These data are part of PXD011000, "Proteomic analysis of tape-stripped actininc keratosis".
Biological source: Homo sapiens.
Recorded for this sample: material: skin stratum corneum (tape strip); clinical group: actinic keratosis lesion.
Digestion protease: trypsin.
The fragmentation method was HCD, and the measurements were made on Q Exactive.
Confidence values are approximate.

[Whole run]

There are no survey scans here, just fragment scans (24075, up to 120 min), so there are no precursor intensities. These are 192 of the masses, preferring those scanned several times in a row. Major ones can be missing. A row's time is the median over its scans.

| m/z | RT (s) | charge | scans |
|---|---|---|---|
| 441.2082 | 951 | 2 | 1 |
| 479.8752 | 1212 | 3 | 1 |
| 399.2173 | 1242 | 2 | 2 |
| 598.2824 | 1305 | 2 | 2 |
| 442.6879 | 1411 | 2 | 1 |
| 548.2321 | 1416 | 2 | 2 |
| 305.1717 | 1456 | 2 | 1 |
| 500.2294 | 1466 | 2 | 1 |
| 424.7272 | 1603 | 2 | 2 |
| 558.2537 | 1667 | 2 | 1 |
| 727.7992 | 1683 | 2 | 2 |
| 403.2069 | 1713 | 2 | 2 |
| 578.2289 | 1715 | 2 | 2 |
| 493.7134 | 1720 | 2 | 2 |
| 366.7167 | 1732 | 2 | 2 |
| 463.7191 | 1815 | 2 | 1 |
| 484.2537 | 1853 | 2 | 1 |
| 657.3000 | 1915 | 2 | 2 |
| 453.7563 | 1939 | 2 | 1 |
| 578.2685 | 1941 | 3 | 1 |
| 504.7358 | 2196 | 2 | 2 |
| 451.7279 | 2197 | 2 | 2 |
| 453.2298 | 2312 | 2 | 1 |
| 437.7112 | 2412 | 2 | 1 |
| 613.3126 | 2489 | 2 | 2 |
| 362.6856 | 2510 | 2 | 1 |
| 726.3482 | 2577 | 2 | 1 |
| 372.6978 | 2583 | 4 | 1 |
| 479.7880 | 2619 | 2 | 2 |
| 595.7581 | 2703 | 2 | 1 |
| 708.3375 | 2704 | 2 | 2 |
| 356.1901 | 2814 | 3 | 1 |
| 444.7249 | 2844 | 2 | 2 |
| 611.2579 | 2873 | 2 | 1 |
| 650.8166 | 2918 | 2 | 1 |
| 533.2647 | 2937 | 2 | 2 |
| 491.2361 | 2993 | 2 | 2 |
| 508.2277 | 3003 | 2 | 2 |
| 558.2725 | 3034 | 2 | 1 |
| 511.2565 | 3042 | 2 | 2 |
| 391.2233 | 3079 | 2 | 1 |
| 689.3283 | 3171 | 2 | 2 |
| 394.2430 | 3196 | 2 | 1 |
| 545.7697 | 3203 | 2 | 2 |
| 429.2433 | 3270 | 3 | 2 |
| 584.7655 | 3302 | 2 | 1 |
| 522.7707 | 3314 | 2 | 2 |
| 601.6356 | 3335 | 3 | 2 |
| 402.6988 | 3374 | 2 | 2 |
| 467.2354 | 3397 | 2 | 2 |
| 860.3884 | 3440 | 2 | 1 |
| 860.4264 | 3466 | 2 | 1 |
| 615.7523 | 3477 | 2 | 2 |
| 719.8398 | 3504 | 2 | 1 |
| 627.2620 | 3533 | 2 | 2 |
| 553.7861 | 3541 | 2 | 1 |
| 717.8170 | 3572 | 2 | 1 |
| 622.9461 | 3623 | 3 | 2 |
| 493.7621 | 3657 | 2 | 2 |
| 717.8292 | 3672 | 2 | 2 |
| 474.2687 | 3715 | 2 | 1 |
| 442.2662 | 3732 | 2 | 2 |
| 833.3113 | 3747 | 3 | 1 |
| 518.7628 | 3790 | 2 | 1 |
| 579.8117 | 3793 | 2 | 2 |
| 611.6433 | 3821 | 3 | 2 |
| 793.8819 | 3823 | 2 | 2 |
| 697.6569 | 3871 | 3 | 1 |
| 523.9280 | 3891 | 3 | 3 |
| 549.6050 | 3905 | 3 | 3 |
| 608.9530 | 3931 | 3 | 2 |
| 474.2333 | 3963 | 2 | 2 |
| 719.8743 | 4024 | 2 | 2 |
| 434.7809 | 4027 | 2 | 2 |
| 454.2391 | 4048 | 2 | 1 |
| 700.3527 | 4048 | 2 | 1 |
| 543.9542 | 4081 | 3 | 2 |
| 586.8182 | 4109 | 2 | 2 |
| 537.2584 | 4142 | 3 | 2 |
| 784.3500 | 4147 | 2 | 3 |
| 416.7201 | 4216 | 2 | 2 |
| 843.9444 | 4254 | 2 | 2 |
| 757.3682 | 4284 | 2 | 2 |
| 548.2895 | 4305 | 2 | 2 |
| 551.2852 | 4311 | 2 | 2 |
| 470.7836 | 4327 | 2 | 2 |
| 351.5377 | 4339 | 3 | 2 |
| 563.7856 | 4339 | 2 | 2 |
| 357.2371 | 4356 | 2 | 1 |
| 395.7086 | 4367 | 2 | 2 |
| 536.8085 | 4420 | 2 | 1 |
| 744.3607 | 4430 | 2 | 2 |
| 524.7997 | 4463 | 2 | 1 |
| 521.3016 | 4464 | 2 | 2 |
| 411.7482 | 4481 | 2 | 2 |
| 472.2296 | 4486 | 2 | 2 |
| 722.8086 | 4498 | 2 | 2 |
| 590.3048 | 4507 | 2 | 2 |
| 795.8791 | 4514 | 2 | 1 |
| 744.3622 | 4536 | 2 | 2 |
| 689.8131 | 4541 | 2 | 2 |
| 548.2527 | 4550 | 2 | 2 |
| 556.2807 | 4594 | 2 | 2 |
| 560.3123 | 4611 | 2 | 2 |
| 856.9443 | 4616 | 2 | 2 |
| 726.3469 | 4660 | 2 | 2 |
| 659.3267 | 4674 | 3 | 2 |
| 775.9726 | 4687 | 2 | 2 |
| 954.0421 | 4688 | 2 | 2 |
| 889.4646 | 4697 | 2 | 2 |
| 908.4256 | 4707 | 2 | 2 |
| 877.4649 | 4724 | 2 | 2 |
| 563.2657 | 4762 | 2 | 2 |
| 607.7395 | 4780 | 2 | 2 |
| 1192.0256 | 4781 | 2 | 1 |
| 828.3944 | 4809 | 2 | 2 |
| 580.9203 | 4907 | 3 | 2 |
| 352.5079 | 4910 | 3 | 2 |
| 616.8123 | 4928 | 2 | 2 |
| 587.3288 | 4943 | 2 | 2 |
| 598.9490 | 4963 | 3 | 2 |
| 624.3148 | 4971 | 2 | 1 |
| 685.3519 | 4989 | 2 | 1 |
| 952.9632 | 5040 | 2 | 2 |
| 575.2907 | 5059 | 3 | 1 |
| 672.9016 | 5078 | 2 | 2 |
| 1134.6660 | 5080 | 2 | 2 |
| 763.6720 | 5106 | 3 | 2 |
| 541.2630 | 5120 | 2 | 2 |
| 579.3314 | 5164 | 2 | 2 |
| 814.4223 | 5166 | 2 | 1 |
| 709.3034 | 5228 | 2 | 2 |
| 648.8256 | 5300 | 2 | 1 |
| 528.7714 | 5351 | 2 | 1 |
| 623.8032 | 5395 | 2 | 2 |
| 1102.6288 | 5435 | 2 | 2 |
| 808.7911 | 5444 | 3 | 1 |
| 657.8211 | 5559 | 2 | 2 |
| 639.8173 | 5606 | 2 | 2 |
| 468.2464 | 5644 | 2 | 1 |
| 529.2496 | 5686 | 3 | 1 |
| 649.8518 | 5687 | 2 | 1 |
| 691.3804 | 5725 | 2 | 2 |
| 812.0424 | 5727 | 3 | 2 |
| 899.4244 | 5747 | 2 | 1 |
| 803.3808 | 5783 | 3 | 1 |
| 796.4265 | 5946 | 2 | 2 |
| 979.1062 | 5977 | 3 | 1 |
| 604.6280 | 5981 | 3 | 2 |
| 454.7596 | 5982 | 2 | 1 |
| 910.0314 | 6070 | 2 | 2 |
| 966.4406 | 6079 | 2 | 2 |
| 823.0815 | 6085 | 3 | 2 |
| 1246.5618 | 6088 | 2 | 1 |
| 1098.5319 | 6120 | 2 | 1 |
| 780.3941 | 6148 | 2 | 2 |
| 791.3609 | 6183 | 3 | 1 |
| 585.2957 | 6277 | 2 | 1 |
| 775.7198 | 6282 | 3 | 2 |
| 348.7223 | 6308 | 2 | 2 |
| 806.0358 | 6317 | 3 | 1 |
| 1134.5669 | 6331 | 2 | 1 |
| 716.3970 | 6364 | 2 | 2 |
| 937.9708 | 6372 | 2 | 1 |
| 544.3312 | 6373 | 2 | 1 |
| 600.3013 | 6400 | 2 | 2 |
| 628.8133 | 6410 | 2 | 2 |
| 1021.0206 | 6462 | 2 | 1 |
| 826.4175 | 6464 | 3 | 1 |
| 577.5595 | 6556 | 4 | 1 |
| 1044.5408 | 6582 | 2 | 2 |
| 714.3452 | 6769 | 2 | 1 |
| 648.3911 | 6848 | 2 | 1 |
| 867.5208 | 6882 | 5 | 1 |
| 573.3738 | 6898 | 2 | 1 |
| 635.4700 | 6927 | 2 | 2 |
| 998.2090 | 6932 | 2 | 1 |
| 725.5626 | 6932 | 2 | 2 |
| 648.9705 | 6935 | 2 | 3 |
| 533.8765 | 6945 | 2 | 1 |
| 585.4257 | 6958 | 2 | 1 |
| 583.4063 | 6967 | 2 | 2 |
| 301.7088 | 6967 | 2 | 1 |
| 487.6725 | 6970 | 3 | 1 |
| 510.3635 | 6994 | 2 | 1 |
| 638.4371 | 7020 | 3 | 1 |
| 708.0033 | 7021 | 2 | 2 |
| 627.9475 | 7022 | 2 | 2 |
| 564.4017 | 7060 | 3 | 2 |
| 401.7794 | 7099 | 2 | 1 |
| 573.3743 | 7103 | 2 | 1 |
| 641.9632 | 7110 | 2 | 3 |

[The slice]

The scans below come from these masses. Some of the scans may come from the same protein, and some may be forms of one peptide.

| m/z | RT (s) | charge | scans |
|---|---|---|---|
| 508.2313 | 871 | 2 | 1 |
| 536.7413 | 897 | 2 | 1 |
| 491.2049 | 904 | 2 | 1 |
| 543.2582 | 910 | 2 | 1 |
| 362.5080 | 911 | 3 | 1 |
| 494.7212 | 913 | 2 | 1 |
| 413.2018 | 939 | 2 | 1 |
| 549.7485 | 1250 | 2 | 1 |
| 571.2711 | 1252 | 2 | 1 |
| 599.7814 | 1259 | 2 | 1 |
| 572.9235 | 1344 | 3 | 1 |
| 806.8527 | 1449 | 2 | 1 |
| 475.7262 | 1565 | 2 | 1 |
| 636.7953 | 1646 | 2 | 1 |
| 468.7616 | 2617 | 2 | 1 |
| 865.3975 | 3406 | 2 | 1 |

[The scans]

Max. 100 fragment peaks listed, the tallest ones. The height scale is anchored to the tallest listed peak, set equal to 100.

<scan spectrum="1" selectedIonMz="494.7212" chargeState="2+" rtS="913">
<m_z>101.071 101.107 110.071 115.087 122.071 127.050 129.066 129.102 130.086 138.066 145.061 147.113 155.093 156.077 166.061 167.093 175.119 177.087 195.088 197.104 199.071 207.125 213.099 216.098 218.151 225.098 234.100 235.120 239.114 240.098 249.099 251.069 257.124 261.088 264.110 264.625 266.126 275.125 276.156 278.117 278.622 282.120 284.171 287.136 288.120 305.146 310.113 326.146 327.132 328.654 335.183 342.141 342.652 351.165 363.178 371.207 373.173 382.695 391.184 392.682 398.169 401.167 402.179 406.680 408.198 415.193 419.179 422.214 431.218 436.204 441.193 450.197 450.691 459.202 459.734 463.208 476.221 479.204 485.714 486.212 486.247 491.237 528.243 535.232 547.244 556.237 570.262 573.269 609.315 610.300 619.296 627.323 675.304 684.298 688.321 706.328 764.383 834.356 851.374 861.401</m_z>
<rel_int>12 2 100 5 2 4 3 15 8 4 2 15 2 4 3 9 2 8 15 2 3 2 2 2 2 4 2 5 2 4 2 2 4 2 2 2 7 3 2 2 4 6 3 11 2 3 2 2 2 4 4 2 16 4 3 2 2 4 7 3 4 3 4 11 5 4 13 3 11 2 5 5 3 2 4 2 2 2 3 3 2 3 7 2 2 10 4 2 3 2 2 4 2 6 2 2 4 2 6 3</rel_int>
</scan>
Fragment matches: Imm-Q at 101.071, Imm-H at 110.071, internal GS-H2O at 127.050, internal GS at 145.061, a2 at 167.093, y2 at 177.087, b2 at 195.088, internal SH-CO at 197.104, internal QS at 216.098, internal SH at 225.098, internal QQ at 257.124, b3-H2O at 264.110, internal HQ at 266.126, internal HH at 275.125, b5²⁺ at 278.622, b3 at 282.120, y3-H2O at 287.136, y3-NH3 at 288.120, y3 at 305.146, b6²⁺ at 342.652, a4 at 391.184, b7-NH3²⁺ at 398.169, b4-H2O at 401.167, b7²⁺ at 406.680, y4-H2O at 415.193, b4 at 419.179, b8-H2O²⁺ at 441.193, b8²⁺ at 450.197, precursor-H2O²⁺ at 485.714, precursor-NH3²⁺ at 486.212, a5 at 528.243, b5 at 556.237, y5 at 570.262, b6 at 684.298, y8-NH3 at 834.356, y8 at 851.374
Candidate peptides:
* HGSHHQQSA (0.99)

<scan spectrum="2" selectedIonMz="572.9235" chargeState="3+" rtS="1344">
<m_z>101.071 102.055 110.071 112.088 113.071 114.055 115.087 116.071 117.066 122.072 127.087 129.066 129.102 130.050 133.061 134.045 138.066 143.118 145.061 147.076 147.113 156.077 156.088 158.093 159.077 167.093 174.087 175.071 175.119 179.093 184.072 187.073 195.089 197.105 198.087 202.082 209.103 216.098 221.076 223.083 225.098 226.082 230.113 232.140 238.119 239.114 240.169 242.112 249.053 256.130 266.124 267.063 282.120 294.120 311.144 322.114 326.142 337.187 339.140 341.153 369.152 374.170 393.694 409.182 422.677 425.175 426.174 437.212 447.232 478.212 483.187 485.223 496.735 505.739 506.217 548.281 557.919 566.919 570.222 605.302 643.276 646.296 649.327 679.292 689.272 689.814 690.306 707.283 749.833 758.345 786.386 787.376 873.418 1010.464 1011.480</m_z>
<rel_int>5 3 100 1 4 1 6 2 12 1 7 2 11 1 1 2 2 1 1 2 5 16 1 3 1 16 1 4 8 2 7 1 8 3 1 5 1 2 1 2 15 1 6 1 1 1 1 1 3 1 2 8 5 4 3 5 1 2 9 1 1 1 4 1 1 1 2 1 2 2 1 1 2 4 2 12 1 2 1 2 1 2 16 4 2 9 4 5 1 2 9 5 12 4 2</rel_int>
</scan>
Fragment matches: Imm-Q at 101.071, Imm-H at 110.071, Imm-R-NH3 at 112.088, a1 at 117.066, b1 at 145.061, y1-NH3 at 158.093, internal GH-CO at 167.093, a2 at 174.087, y1 at 175.119, b2-H2O at 184.072, internal GH at 195.089, internal HS-CO at 197.105, internal SQ-H2O at 198.087, b2 at 202.082, internal SQ at 216.098, internal HS at 225.098, y2 at 232.140, internal HT at 239.114, internal GHS at 282.120, a3 at 311.144, b3 at 339.140, internal HSGS at 369.152, internal TSQG at 374.170, y7²⁺ at 393.694, b8²⁺ at 422.677, b4 at 426.174, y8²⁺ at 437.212, y4 at 447.232, y9-H2O²⁺ at 496.735, y9²⁺ at 505.739, y5 at 548.281, precursor-H2O³⁺ at 566.919, b6 at 570.222, y12²⁺ at 646.296, y6 at 649.327, b13²⁺ at 679.292, b7-H2O at 689.272, y13²⁺ at 689.814, b7 at 707.283, y14-NH3²⁺ at 749.833, y14²⁺ at 758.345, y7 at 786.386, y8 at 873.418
Candidate peptides:
* (cam)-SGHSGSHHSHTTSQGR (0.85)

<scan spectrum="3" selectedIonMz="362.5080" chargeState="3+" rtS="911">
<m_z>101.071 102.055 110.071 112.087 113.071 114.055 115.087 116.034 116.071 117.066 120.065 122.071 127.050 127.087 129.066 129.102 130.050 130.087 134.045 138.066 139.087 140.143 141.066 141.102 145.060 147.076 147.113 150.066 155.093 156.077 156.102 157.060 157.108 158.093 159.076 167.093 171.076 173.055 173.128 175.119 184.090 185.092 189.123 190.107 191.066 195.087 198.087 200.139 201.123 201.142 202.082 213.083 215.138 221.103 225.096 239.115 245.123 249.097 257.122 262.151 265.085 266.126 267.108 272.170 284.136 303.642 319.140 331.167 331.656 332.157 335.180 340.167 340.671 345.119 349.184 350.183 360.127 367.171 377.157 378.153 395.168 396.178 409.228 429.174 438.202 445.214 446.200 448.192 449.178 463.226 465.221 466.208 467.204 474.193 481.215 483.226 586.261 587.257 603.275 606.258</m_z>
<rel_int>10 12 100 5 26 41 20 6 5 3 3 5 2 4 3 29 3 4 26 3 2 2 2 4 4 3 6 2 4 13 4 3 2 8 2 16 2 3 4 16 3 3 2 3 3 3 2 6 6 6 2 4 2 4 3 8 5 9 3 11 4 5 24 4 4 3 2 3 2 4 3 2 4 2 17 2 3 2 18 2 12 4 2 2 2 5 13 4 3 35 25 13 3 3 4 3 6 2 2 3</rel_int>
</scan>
Fragment matches: Imm-Q at 101.071, Imm-E at 102.055, Imm-H at 110.071, Imm-R-NH3 at 112.087, y1-H2O at 157.108, y1-NH3 at 158.093, y1 at 175.119, b3²⁺ at 198.087, a2 at 239.115, y2-NH3 at 245.123, b2-H2O at 249.097, y2 at 262.151, b2 at 267.108, y3-NH3 at 332.157, y3 at 349.184, a3 at 367.171, b3-H2O at 377.157, b3 at 395.168, y4-H2O at 446.200, b4-H2O at 448.192, b4-NH3 at 449.178, b4 at 466.208
Candidate peptides:
* HEQARDSSR (0.95)

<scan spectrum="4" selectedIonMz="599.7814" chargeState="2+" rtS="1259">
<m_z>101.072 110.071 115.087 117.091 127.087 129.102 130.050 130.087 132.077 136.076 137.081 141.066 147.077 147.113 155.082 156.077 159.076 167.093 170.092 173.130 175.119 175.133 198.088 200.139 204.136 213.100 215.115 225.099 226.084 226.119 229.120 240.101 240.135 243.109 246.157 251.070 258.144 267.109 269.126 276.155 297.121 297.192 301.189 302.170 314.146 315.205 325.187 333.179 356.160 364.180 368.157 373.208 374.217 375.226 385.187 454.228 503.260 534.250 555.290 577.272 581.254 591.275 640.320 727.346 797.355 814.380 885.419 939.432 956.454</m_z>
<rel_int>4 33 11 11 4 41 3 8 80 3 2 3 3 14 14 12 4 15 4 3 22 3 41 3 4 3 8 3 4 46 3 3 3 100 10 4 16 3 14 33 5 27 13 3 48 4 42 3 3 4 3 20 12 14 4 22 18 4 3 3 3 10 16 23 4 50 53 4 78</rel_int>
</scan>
Fragment matches: Imm-Q at 101.072, Imm-H at 110.071, internal AS-H2O at 141.066, internal AS at 159.076, y1 at 175.119, a2 at 215.115, b2-H2O at 225.099, b2-NH3 at 226.084, b2 at 243.109, y2 at 246.157, internal HE at 267.109, b3-NH3 at 297.121, b3 at 314.146, y6²⁺ at 364.180, b4-NH3 at 368.157, y3 at 374.217, b4 at 385.187, y4 at 503.260, y10-NH3²⁺ at 534.250, precursor-NH3²⁺ at 591.275, y5 at 640.320, y6 at 727.346, y7-NH3 at 797.355, y7 at 814.380, y8 at 885.419, y9-NH3 at 939.432, y9 at 956.454
Candidate peptides:
* (cam)-GQAASSHEQAR (0.50)

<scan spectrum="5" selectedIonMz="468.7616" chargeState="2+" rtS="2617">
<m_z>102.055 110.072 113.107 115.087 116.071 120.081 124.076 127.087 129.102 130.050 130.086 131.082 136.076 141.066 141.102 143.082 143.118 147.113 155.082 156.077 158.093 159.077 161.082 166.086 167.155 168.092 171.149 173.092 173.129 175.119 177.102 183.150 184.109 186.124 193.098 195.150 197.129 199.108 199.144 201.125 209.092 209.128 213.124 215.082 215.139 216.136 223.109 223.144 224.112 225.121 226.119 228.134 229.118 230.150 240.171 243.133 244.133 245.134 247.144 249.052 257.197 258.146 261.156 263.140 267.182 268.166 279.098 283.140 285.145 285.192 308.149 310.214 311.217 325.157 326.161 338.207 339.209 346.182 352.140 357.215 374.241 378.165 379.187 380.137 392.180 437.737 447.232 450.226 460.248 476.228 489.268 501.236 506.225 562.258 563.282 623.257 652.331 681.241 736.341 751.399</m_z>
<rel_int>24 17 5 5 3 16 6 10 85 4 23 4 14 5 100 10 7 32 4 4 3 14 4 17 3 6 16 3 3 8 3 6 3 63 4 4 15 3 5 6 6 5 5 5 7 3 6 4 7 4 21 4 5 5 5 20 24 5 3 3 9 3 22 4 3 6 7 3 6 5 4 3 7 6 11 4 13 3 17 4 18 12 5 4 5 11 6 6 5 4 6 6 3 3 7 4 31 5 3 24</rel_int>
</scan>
Fragment matches: y1-H2O at 129.102, y1-NH3 at 130.086, Imm-Y at 136.076, y1 at 147.113, b1 at 186.124, a2 at 257.197, y2 at 261.156, b2-H2O at 267.182, b2-NH3 at 268.166, b2 at 285.192, y3-NH3 at 357.215, y3 at 374.241, internal VYD at 378.165, internal YDL at 392.180, precursor-NH3²⁺ at 460.248, y4 at 489.268, internal YDLN at 506.225, b4 at 563.282, y5 at 652.331, y6 at 751.399
Candidate peptides:
* (cam)-KVYDLNK (0.90)

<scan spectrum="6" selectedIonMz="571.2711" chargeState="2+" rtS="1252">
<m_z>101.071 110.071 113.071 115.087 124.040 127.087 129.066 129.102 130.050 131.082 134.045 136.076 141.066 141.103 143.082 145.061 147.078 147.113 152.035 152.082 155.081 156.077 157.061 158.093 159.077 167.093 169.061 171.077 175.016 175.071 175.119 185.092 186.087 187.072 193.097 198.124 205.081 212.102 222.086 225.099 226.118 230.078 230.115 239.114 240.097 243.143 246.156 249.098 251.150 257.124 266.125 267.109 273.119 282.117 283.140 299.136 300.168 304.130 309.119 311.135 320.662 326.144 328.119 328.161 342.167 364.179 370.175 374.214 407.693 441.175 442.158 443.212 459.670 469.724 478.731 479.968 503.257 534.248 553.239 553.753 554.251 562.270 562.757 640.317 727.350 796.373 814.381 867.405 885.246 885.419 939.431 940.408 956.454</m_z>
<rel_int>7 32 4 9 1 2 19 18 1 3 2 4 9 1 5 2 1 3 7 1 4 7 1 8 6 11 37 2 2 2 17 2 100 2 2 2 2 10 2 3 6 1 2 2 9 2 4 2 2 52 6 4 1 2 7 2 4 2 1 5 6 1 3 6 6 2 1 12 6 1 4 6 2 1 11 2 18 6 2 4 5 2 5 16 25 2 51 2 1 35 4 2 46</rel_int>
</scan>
Fragment matches: Imm-Q at 101.071, Imm-H at 110.071, internal AA-CO at 115.087, internal AS-CO at 131.082, internal AS-H2O at 141.066, internal AA at 143.082, internal SS-CO at 147.078, internal SS-H2O at 157.061, a2 at 158.093, internal AS at 159.077, b2-NH3 at 169.061, internal SS at 175.071, y1 at 175.119, b2 at 186.087, internal AAS-H2O at 212.102, internal SH at 225.099, internal AAS at 230.115, b3-H2O at 239.114, b3-NH3 at 240.097, y2 at 246.156, internal HE-H2O at 249.098, b3 at 257.124, internal HE at 267.109, a4 at 300.168, b4-NH3 at 311.135, y5²⁺ at 320.662, b4 at 328.161, y6²⁺ at 364.179, y3 at 374.214, y7²⁺ at 407.693, internal SSHE at 441.175, y8²⁺ at 443.212, y9-H2O²⁺ at 469.724, y9²⁺ at 478.731, y4 at 503.257, y10-NH3²⁺ at 534.248, precursor-H2O²⁺ at 562.270, precursor-NH3²⁺ at 562.757, y5 at 640.317, y6 at 727.350, y7-H2O at 796.373, y7 at 814.381, y8-H2O at 867.405, y8 at 885.419, y9-NH3 at 939.431, y9 at 956.454
Candidate peptides:
* GQAASSHEQAR (0.99)

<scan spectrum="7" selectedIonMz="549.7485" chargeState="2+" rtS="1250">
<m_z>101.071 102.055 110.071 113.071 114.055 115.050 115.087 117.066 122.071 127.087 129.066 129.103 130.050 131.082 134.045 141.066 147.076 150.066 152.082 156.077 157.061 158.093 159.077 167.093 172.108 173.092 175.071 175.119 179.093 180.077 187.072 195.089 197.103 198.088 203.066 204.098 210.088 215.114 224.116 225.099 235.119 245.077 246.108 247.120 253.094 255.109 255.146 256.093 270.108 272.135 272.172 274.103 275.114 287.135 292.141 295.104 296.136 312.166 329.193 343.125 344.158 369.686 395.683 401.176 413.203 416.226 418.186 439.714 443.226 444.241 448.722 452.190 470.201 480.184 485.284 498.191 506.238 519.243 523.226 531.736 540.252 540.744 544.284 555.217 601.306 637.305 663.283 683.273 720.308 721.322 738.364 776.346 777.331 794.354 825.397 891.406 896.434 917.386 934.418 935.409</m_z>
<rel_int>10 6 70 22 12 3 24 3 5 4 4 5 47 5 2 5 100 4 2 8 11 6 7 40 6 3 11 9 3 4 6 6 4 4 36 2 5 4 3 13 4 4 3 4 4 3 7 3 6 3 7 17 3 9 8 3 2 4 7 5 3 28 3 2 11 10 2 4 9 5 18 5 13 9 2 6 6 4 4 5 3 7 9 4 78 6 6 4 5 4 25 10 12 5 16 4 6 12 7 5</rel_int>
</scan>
Fragment matches: Imm-Q at 101.071, Imm-H at 110.071, internal AS-CO at 131.082, internal AS-H2O at 141.066, y1-NH3 at 158.093, internal AS at 159.077, internal HG-CO at 167.093, a2 at 175.071, y1 at 175.119, internal DA at 187.072, internal HG at 195.089, internal SH-CO at 197.103, b2 at 203.066, internal SH at 225.099, a3 at 246.108, y2-NH3 at 255.146, b3-H2O at 256.093, y2 at 272.172, b3 at 274.103, internal ASH at 296.136, y3-NH3 at 312.166, y3 at 329.193, b4-H2O at 343.125, y7²⁺ at 369.686, y8²⁺ at 413.203, y4 at 416.226, y9-H2O²⁺ at 439.714, y9²⁺ at 448.722, a5 at 470.201, b5-H2O at 480.184, b5 at 498.191, y10²⁺ at 506.238, precursor-H2O²⁺ at 540.744, y5 at 544.284, b6 at 555.217, y6 at 601.306, b7 at 683.273, y7 at 738.364, y8 at 825.397, y9 at 896.434
Candidate peptides:
* SDASHGQSGPR (0.99)

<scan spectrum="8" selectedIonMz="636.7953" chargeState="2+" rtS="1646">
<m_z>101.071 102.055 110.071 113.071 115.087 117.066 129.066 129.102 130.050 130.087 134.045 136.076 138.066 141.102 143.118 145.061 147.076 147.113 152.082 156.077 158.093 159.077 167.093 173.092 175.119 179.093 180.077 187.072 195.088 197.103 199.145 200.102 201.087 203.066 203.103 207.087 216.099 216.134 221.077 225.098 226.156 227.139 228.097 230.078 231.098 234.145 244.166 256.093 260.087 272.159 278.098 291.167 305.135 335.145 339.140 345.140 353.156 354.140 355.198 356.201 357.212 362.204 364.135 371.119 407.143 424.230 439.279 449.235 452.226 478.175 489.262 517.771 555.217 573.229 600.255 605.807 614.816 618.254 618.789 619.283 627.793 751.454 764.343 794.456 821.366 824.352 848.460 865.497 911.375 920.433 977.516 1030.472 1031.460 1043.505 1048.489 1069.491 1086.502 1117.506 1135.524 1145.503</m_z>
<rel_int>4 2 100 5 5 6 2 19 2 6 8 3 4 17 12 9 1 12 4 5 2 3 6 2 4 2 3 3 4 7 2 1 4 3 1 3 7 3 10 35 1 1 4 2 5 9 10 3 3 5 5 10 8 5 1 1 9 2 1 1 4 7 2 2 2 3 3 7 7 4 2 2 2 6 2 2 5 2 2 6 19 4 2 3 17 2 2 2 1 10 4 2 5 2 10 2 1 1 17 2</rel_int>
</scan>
Fragment matches: Imm-Q at 101.071, Imm-E at 102.055, Imm-H at 110.071, internal GS-CO at 117.066, internal AG at 129.066, y1-H2O at 129.102, y1-NH3 at 130.087, internal GS at 145.061, y1 at 147.113, internal SA at 159.077, internal GQ(deam) at 187.072, a2 at 197.103, b2-H2O at 207.087, internal SQ at 216.099, y2-H2O at 216.134, b2 at 225.098, y2 at 234.145, y3 at 291.167, b3-H2O at 335.145, internal GESA at 345.140, b3 at 353.156, y4 at 362.204, a4 at 424.230, y5 at 449.235, b4 at 452.226, precursor-H2O²⁺ at 627.793, y8 at 764.343, y9 at 821.366, b8 at 824.352, y10 at 920.433, y11-H2O at 1030.472, y11-NH3 at 1031.460, y11 at 1048.489, y12-H2O at 1117.506, y12 at 1135.524
Candidate peptides:
* HSQVGQ(deam)GESAGSK (0.95)

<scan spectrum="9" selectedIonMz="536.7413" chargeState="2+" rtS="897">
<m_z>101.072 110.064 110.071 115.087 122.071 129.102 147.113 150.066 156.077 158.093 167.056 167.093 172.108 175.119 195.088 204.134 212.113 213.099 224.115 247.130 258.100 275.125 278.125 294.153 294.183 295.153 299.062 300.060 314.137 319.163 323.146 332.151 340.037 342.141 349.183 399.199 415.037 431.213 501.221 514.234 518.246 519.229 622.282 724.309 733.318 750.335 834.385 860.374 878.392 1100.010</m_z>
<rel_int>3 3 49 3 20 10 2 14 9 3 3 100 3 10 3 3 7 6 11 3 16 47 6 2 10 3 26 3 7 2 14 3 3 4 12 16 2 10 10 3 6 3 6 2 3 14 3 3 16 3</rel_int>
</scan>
Fragment matches: Imm-Q at 101.072, Imm-H at 110.071, y1-NH3 at 158.093, a1 at 167.093, y1 at 175.119, b1 at 195.088, a2 at 295.153, b2 at 323.146, y3-NH3 at 332.151, y3 at 349.183, y6 at 622.282, b6 at 724.309, y7-NH3 at 733.318, y7 at 750.335, y8-H2O at 860.374, y8 at 878.392
Candidate peptides:
* (cam)-HQQSADSSR (0.60)
* H(cam)QQSADSSR (0.30)

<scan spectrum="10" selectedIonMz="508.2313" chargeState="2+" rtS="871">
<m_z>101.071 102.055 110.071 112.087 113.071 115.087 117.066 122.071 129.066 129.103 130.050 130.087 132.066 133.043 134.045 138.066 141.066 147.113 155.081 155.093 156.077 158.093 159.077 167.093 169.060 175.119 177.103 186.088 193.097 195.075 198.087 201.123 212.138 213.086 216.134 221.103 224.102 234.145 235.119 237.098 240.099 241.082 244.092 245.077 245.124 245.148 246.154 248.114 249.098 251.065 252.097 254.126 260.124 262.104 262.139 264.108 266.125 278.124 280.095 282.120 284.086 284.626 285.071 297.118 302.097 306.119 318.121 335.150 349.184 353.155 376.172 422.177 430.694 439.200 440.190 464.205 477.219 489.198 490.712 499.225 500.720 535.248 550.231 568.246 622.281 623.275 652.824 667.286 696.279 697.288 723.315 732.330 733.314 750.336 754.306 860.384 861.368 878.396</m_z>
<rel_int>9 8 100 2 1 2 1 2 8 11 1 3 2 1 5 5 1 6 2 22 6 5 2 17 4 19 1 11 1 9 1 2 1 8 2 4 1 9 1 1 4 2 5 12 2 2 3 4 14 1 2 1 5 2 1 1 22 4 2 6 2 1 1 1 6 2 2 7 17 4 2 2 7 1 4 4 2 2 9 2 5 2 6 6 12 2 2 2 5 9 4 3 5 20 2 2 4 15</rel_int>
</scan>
Fragment matches: Imm-Q at 101.071, Imm-H at 110.071, Imm-R-NH3 at 112.087, internal SA-H2O at 141.066, y1-NH3 at 158.093, internal SA at 159.077, y1 at 175.119, y2-NH3 at 245.124, b2-H2O at 248.114, b2-NH3 at 249.098, b2 at 266.125, y3 at 349.184, b3-H2O at 376.172, y8-H2O²⁺ at 430.694, y4 at 464.205, precursor-H2O²⁺ at 499.225, y5 at 535.248, y6 at 622.281, b6 at 667.286, y7-H2O at 732.330, y7-NH3 at 733.314, y7 at 750.336, b7 at 754.306, y8-H2O at 860.384, y8-NH3 at 861.368, y8 at 878.396
Candidate peptides:
* HQQSADSSR (0.99)

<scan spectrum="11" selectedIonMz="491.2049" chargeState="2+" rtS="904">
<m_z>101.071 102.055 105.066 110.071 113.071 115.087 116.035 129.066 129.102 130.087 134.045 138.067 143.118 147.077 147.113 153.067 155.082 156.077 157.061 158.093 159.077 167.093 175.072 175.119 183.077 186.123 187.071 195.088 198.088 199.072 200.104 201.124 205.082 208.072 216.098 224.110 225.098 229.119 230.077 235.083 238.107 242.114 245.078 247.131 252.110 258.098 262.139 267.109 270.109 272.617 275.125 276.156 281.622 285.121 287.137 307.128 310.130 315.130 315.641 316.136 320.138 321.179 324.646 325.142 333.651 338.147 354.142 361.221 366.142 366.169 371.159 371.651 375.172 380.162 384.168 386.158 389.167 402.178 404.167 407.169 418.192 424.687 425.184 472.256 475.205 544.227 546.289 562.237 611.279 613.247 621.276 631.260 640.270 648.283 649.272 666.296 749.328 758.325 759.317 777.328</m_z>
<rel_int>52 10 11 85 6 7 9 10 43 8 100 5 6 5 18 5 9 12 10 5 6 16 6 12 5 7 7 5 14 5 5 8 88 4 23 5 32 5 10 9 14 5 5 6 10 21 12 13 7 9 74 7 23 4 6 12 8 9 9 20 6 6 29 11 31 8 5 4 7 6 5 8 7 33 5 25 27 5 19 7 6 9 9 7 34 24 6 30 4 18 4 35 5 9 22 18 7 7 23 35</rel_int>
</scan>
Fragment matches: Imm-Q at 101.071, Imm-E at 102.055, Imm-H at 110.071, y1-H2O at 116.035, y1 at 134.045, internal SS-CO at 147.077, internal SS-H2O at 157.061, internal AS at 159.077, internal SS at 175.072, y2-H2O at 187.071, internal SQ-H2O at 198.088, internal QA at 200.104, y2 at 205.082, internal SQ at 216.098, b4²⁺ at 238.107, a2 at 247.131, internal HE at 267.109, b5-H2O²⁺ at 272.617, b2 at 275.125, b5²⁺ at 281.622, internal SQA at 287.137, y3-H2O at 315.130, b6-H2O²⁺ at 316.136, internal HEA-H2O at 320.138, b6²⁺ at 325.142, internal HEA at 338.147, b7-H2O²⁺ at 380.162, b3-H2O at 386.158, b7²⁺ at 389.167, b3 at 404.167, b8²⁺ at 424.687, b4 at 475.205, b5-H2O at 544.227, b5 at 562.237, a6 at 621.276, b6-H2O at 631.260, b6 at 649.272, a7 at 749.328, b7-H2O at 759.317, b7 at 777.328
Candidate peptides:
* HHEASSQAD (0.99)

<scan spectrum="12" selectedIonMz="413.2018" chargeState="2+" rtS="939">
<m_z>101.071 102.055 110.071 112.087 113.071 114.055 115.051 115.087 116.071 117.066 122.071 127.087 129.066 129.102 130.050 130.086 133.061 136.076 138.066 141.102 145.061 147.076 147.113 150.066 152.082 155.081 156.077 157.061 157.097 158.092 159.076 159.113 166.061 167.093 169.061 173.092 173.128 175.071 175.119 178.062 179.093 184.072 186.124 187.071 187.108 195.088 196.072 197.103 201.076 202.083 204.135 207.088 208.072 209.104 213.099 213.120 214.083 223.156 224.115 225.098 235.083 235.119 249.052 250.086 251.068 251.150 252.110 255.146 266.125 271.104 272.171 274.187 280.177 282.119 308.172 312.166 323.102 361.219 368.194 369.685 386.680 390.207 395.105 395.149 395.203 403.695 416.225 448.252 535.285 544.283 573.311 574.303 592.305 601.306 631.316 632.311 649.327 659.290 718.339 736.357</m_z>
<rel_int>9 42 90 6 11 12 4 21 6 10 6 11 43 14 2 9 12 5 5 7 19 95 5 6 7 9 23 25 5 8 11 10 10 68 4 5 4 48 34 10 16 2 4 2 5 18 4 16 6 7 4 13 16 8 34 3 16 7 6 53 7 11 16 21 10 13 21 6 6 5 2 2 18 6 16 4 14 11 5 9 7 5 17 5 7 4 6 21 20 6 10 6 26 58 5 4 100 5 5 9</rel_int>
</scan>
Against scan 7, the neutral mass is about 273.09 Da lighter. The peaks in common include that scan's y1, y2, y4, y5, y6 and y7²⁺. Moved by the same mass: scan 7's b5 to 225.098 (b2 here), b6 to 282.119 (b3 here).
Fragment matches: Imm-Q at 101.071, Imm-H at 110.071, Imm-R-NH3 at 112.087, y1-NH3 at 158.092, y1 at 175.119, a2 at 197.103, b2-H2O at 207.088, b2 at 225.098, y2-NH3 at 255.146, y2 at 272.171, b3 at 282.119, y3-NH3 at 312.166, y7²⁺ at 369.685, y4 at 416.225, y5 at 544.283, y6 at 601.306
Candidate peptides:
* SHGQSGPR (0.99)

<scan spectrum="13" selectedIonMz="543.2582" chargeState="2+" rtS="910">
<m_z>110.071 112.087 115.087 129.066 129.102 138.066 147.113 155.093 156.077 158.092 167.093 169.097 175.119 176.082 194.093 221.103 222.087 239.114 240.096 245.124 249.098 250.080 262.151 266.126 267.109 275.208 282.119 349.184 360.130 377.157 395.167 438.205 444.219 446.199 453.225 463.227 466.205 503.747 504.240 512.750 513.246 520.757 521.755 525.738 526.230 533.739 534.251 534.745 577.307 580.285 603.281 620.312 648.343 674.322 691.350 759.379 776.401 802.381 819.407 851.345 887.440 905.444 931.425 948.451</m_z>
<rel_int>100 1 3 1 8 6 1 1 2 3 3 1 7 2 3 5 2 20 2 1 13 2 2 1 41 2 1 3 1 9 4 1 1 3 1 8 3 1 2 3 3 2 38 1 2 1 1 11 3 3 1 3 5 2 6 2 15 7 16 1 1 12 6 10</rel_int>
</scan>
The same neutral mass as scan 3, at another charge and at about the same time. The peaks in common include that scan's b2, b3, b4, y1, y2 and y3.
Fragment matches: Imm-H at 110.071, Imm-R-NH3 at 112.087, y1-NH3 at 158.092, y1 at 175.119, a2 at 239.114, y2-NH3 at 245.124, b2-H2O at 249.098, y2 at 262.151, b2 at 267.109, y3 at 349.184, b3-H2O at 377.157, b3 at 395.167, y4-H2O at 446.199, b4 at 466.205, precursor-H2O²⁺ at 534.251, precursor-NH3²⁺ at 534.745, y5-NH3 at 603.281, y5 at 620.312, y6-NH3 at 674.322, y6 at 691.350, y7-NH3 at 802.381, y7 at 819.407, y8-NH3 at 931.425, y8 at 948.451
Candidate peptides:
* HEQARDSSR (0.99)

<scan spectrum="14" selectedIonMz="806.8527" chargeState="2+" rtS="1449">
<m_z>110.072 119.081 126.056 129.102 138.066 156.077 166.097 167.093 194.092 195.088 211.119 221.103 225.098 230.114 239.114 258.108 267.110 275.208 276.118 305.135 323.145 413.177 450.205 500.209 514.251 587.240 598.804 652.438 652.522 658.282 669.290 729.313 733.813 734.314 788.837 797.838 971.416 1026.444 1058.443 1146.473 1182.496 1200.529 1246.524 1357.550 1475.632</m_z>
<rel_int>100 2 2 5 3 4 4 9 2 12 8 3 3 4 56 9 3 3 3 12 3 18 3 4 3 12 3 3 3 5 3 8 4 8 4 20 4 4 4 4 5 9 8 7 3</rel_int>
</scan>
Fragment matches: Imm-H at 110.072, a2 at 211.119, b2-H2O at 221.103, internal SH at 225.098, internal TQ at 230.114, b2 at 239.114, y2-H2O at 258.108, internal HE at 267.110, y2 at 276.118, y3 at 413.177, b4-H2O at 450.205, y4 at 500.209, y5 at 587.240, y6 at 658.282, b14²⁺ at 669.290, y7 at 729.313, b15²⁺ at 733.813, b15²⁺ 13C at 734.314, precursor-H2O²⁺ at 797.838, y10 at 971.416, y11 at 1058.443, b13 at 1200.529, y13 at 1246.524, y14-NH3 at 1357.550, y15 at 1475.632
Candidate peptides:
* HTQTSSGGQAASSHEQ (0.99)

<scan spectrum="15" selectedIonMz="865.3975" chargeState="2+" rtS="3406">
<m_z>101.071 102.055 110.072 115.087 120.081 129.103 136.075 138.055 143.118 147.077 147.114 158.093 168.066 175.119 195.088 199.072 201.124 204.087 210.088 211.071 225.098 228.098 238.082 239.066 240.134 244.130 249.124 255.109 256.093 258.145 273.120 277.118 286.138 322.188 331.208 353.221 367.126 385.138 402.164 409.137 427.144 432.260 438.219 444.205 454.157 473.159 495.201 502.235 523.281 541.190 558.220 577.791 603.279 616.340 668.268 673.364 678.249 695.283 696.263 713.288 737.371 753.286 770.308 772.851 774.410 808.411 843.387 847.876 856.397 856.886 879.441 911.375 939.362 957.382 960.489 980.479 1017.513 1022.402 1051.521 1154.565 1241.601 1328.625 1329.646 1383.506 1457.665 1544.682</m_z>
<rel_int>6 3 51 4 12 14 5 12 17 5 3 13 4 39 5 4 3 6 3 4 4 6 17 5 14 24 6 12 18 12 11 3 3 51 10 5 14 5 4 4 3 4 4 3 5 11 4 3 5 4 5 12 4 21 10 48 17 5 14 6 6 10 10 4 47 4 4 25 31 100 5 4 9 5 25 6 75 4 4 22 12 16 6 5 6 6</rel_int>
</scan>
Fragment matches: Imm-Q at 101.071, Imm-E at 102.055, Imm-H at 110.072, a1 at 158.093, y1 at 175.119, internal HG at 195.088, internal SH at 225.098, internal TGV-H2O at 240.134, b2-H2O at 255.109, b2-NH3 at 256.093, internal TGV at 258.145, b2 at 273.120, internal PST at 286.138, y3 at 331.208, b3-NH3 at 385.138, b3 at 402.164, y4 at 432.260, b5-H2O at 558.220, y11²⁺ at 577.791, y6 at 616.340, y7 at 673.364, b6-H2O at 695.283, b6-NH3 at 696.263, b6 at 713.288, b7-NH3 at 753.286, b7 at 770.308, y15²⁺ at 772.851, y8 at 774.410, precursor-H2O²⁺ at 856.397, precursor-NH3²⁺ at 856.886, b8-NH3 at 939.362, y9 at 960.489, y10 at 1017.513, y11 at 1154.565, y12 at 1241.601, y13 at 1328.625, y14 at 1457.665
Candidate peptides:
* (cam)-QSESSHGWTGPSTGVR (0.75)

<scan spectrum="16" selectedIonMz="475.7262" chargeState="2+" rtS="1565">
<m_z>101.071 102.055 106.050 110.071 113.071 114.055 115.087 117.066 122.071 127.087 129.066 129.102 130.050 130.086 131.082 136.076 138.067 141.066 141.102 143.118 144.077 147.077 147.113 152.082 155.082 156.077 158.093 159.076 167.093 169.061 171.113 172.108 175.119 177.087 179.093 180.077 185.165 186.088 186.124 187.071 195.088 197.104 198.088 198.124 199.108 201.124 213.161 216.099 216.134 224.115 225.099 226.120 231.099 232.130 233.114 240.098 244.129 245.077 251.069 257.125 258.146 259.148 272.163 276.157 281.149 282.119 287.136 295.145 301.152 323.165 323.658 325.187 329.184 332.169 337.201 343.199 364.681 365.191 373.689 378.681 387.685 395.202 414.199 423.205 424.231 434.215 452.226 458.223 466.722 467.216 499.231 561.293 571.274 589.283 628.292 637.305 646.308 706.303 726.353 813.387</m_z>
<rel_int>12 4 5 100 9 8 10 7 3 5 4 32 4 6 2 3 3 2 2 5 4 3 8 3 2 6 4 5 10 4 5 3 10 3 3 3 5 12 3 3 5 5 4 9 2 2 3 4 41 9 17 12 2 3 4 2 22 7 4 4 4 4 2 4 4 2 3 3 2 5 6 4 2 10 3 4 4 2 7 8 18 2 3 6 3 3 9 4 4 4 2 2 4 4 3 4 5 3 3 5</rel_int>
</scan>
Fragment matches: Imm-Q at 101.071, y1 at 106.050, Imm-H at 110.071, y2-H2O at 159.076, y2 at 177.087, a2 at 197.104, b2 at 225.099, internal GQA at 257.125, internal SGI at 258.146, b3 at 282.119, y3-H2O at 287.136, b6²⁺ at 295.145, b7²⁺ at 323.658, internal GIGH at 365.191, b8-H2O²⁺ at 378.681, b8²⁺ at 387.685, b4 at 395.202, b9-H2O²⁺ at 414.199, b9²⁺ at 423.205, a5 at 424.231, b5-H2O at 434.215, b5 at 452.226, precursor-H2O²⁺ at 466.722, precursor-NH3²⁺ at 467.216, y5 at 499.231, a6 at 561.293, b6-H2O at 571.274, b6 at 589.283, b7-H2O at 628.292, b7 at 646.308, y8 at 726.353, y9 at 813.387
Candidate peptides:
* HSGIGHGQAS (0.99)

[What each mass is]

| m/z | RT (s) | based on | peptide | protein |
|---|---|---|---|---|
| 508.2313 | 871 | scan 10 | HQQSADSSR | FLG |
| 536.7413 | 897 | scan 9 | (cam)-HQQSADSSR (site uncertain) | FLG |
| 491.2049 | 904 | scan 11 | HHEASSQAD | FLG |
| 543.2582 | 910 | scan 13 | HEQARDSSR | FLG |
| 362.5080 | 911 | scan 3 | HEQARDSSR | FLG |
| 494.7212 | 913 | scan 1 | HGSHHQQSA | FLG |
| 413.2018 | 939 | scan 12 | SHGQSGPR | FLG |
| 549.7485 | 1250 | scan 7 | SDASHGQSGPR | FLG |
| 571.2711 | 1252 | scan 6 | GQAASSHEQAR | FLG |
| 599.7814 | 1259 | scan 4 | (cam)-GQAASSHEQAR (only a guess) | FLG, if the peptide is right |
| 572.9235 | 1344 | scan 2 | (cam)-SGHSGSHHSHTTSQGR | FLG |
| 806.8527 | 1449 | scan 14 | HTQTSSGGQAASSHEQ | FLG |
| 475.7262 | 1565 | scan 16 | HSGIGHGQAS | FLG |
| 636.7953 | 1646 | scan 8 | HSQVGQ(deam)GESAGSK | FLG |
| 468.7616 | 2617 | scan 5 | (cam)-KVYDLNK | C11orf54 |
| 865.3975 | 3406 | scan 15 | (cam)-QSESSHGWTGPSTGVR (uncertain) | FLG, if the peptide is right |

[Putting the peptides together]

- Scans 1, 2, 3, 6, 7, 8, 9, 10, 11, 12, 13, 14 and 16: 11 peptides of Filaggrin (FLG, P20930). These scans cover residues 388-396, 497-505, 539-554, 588-596, 691-701, 1528-1538, 1573-1585, 2019-2028, 2330-2338 and 2630-2645 of its 4061 residues. Scans 4 and 15 may belong here too.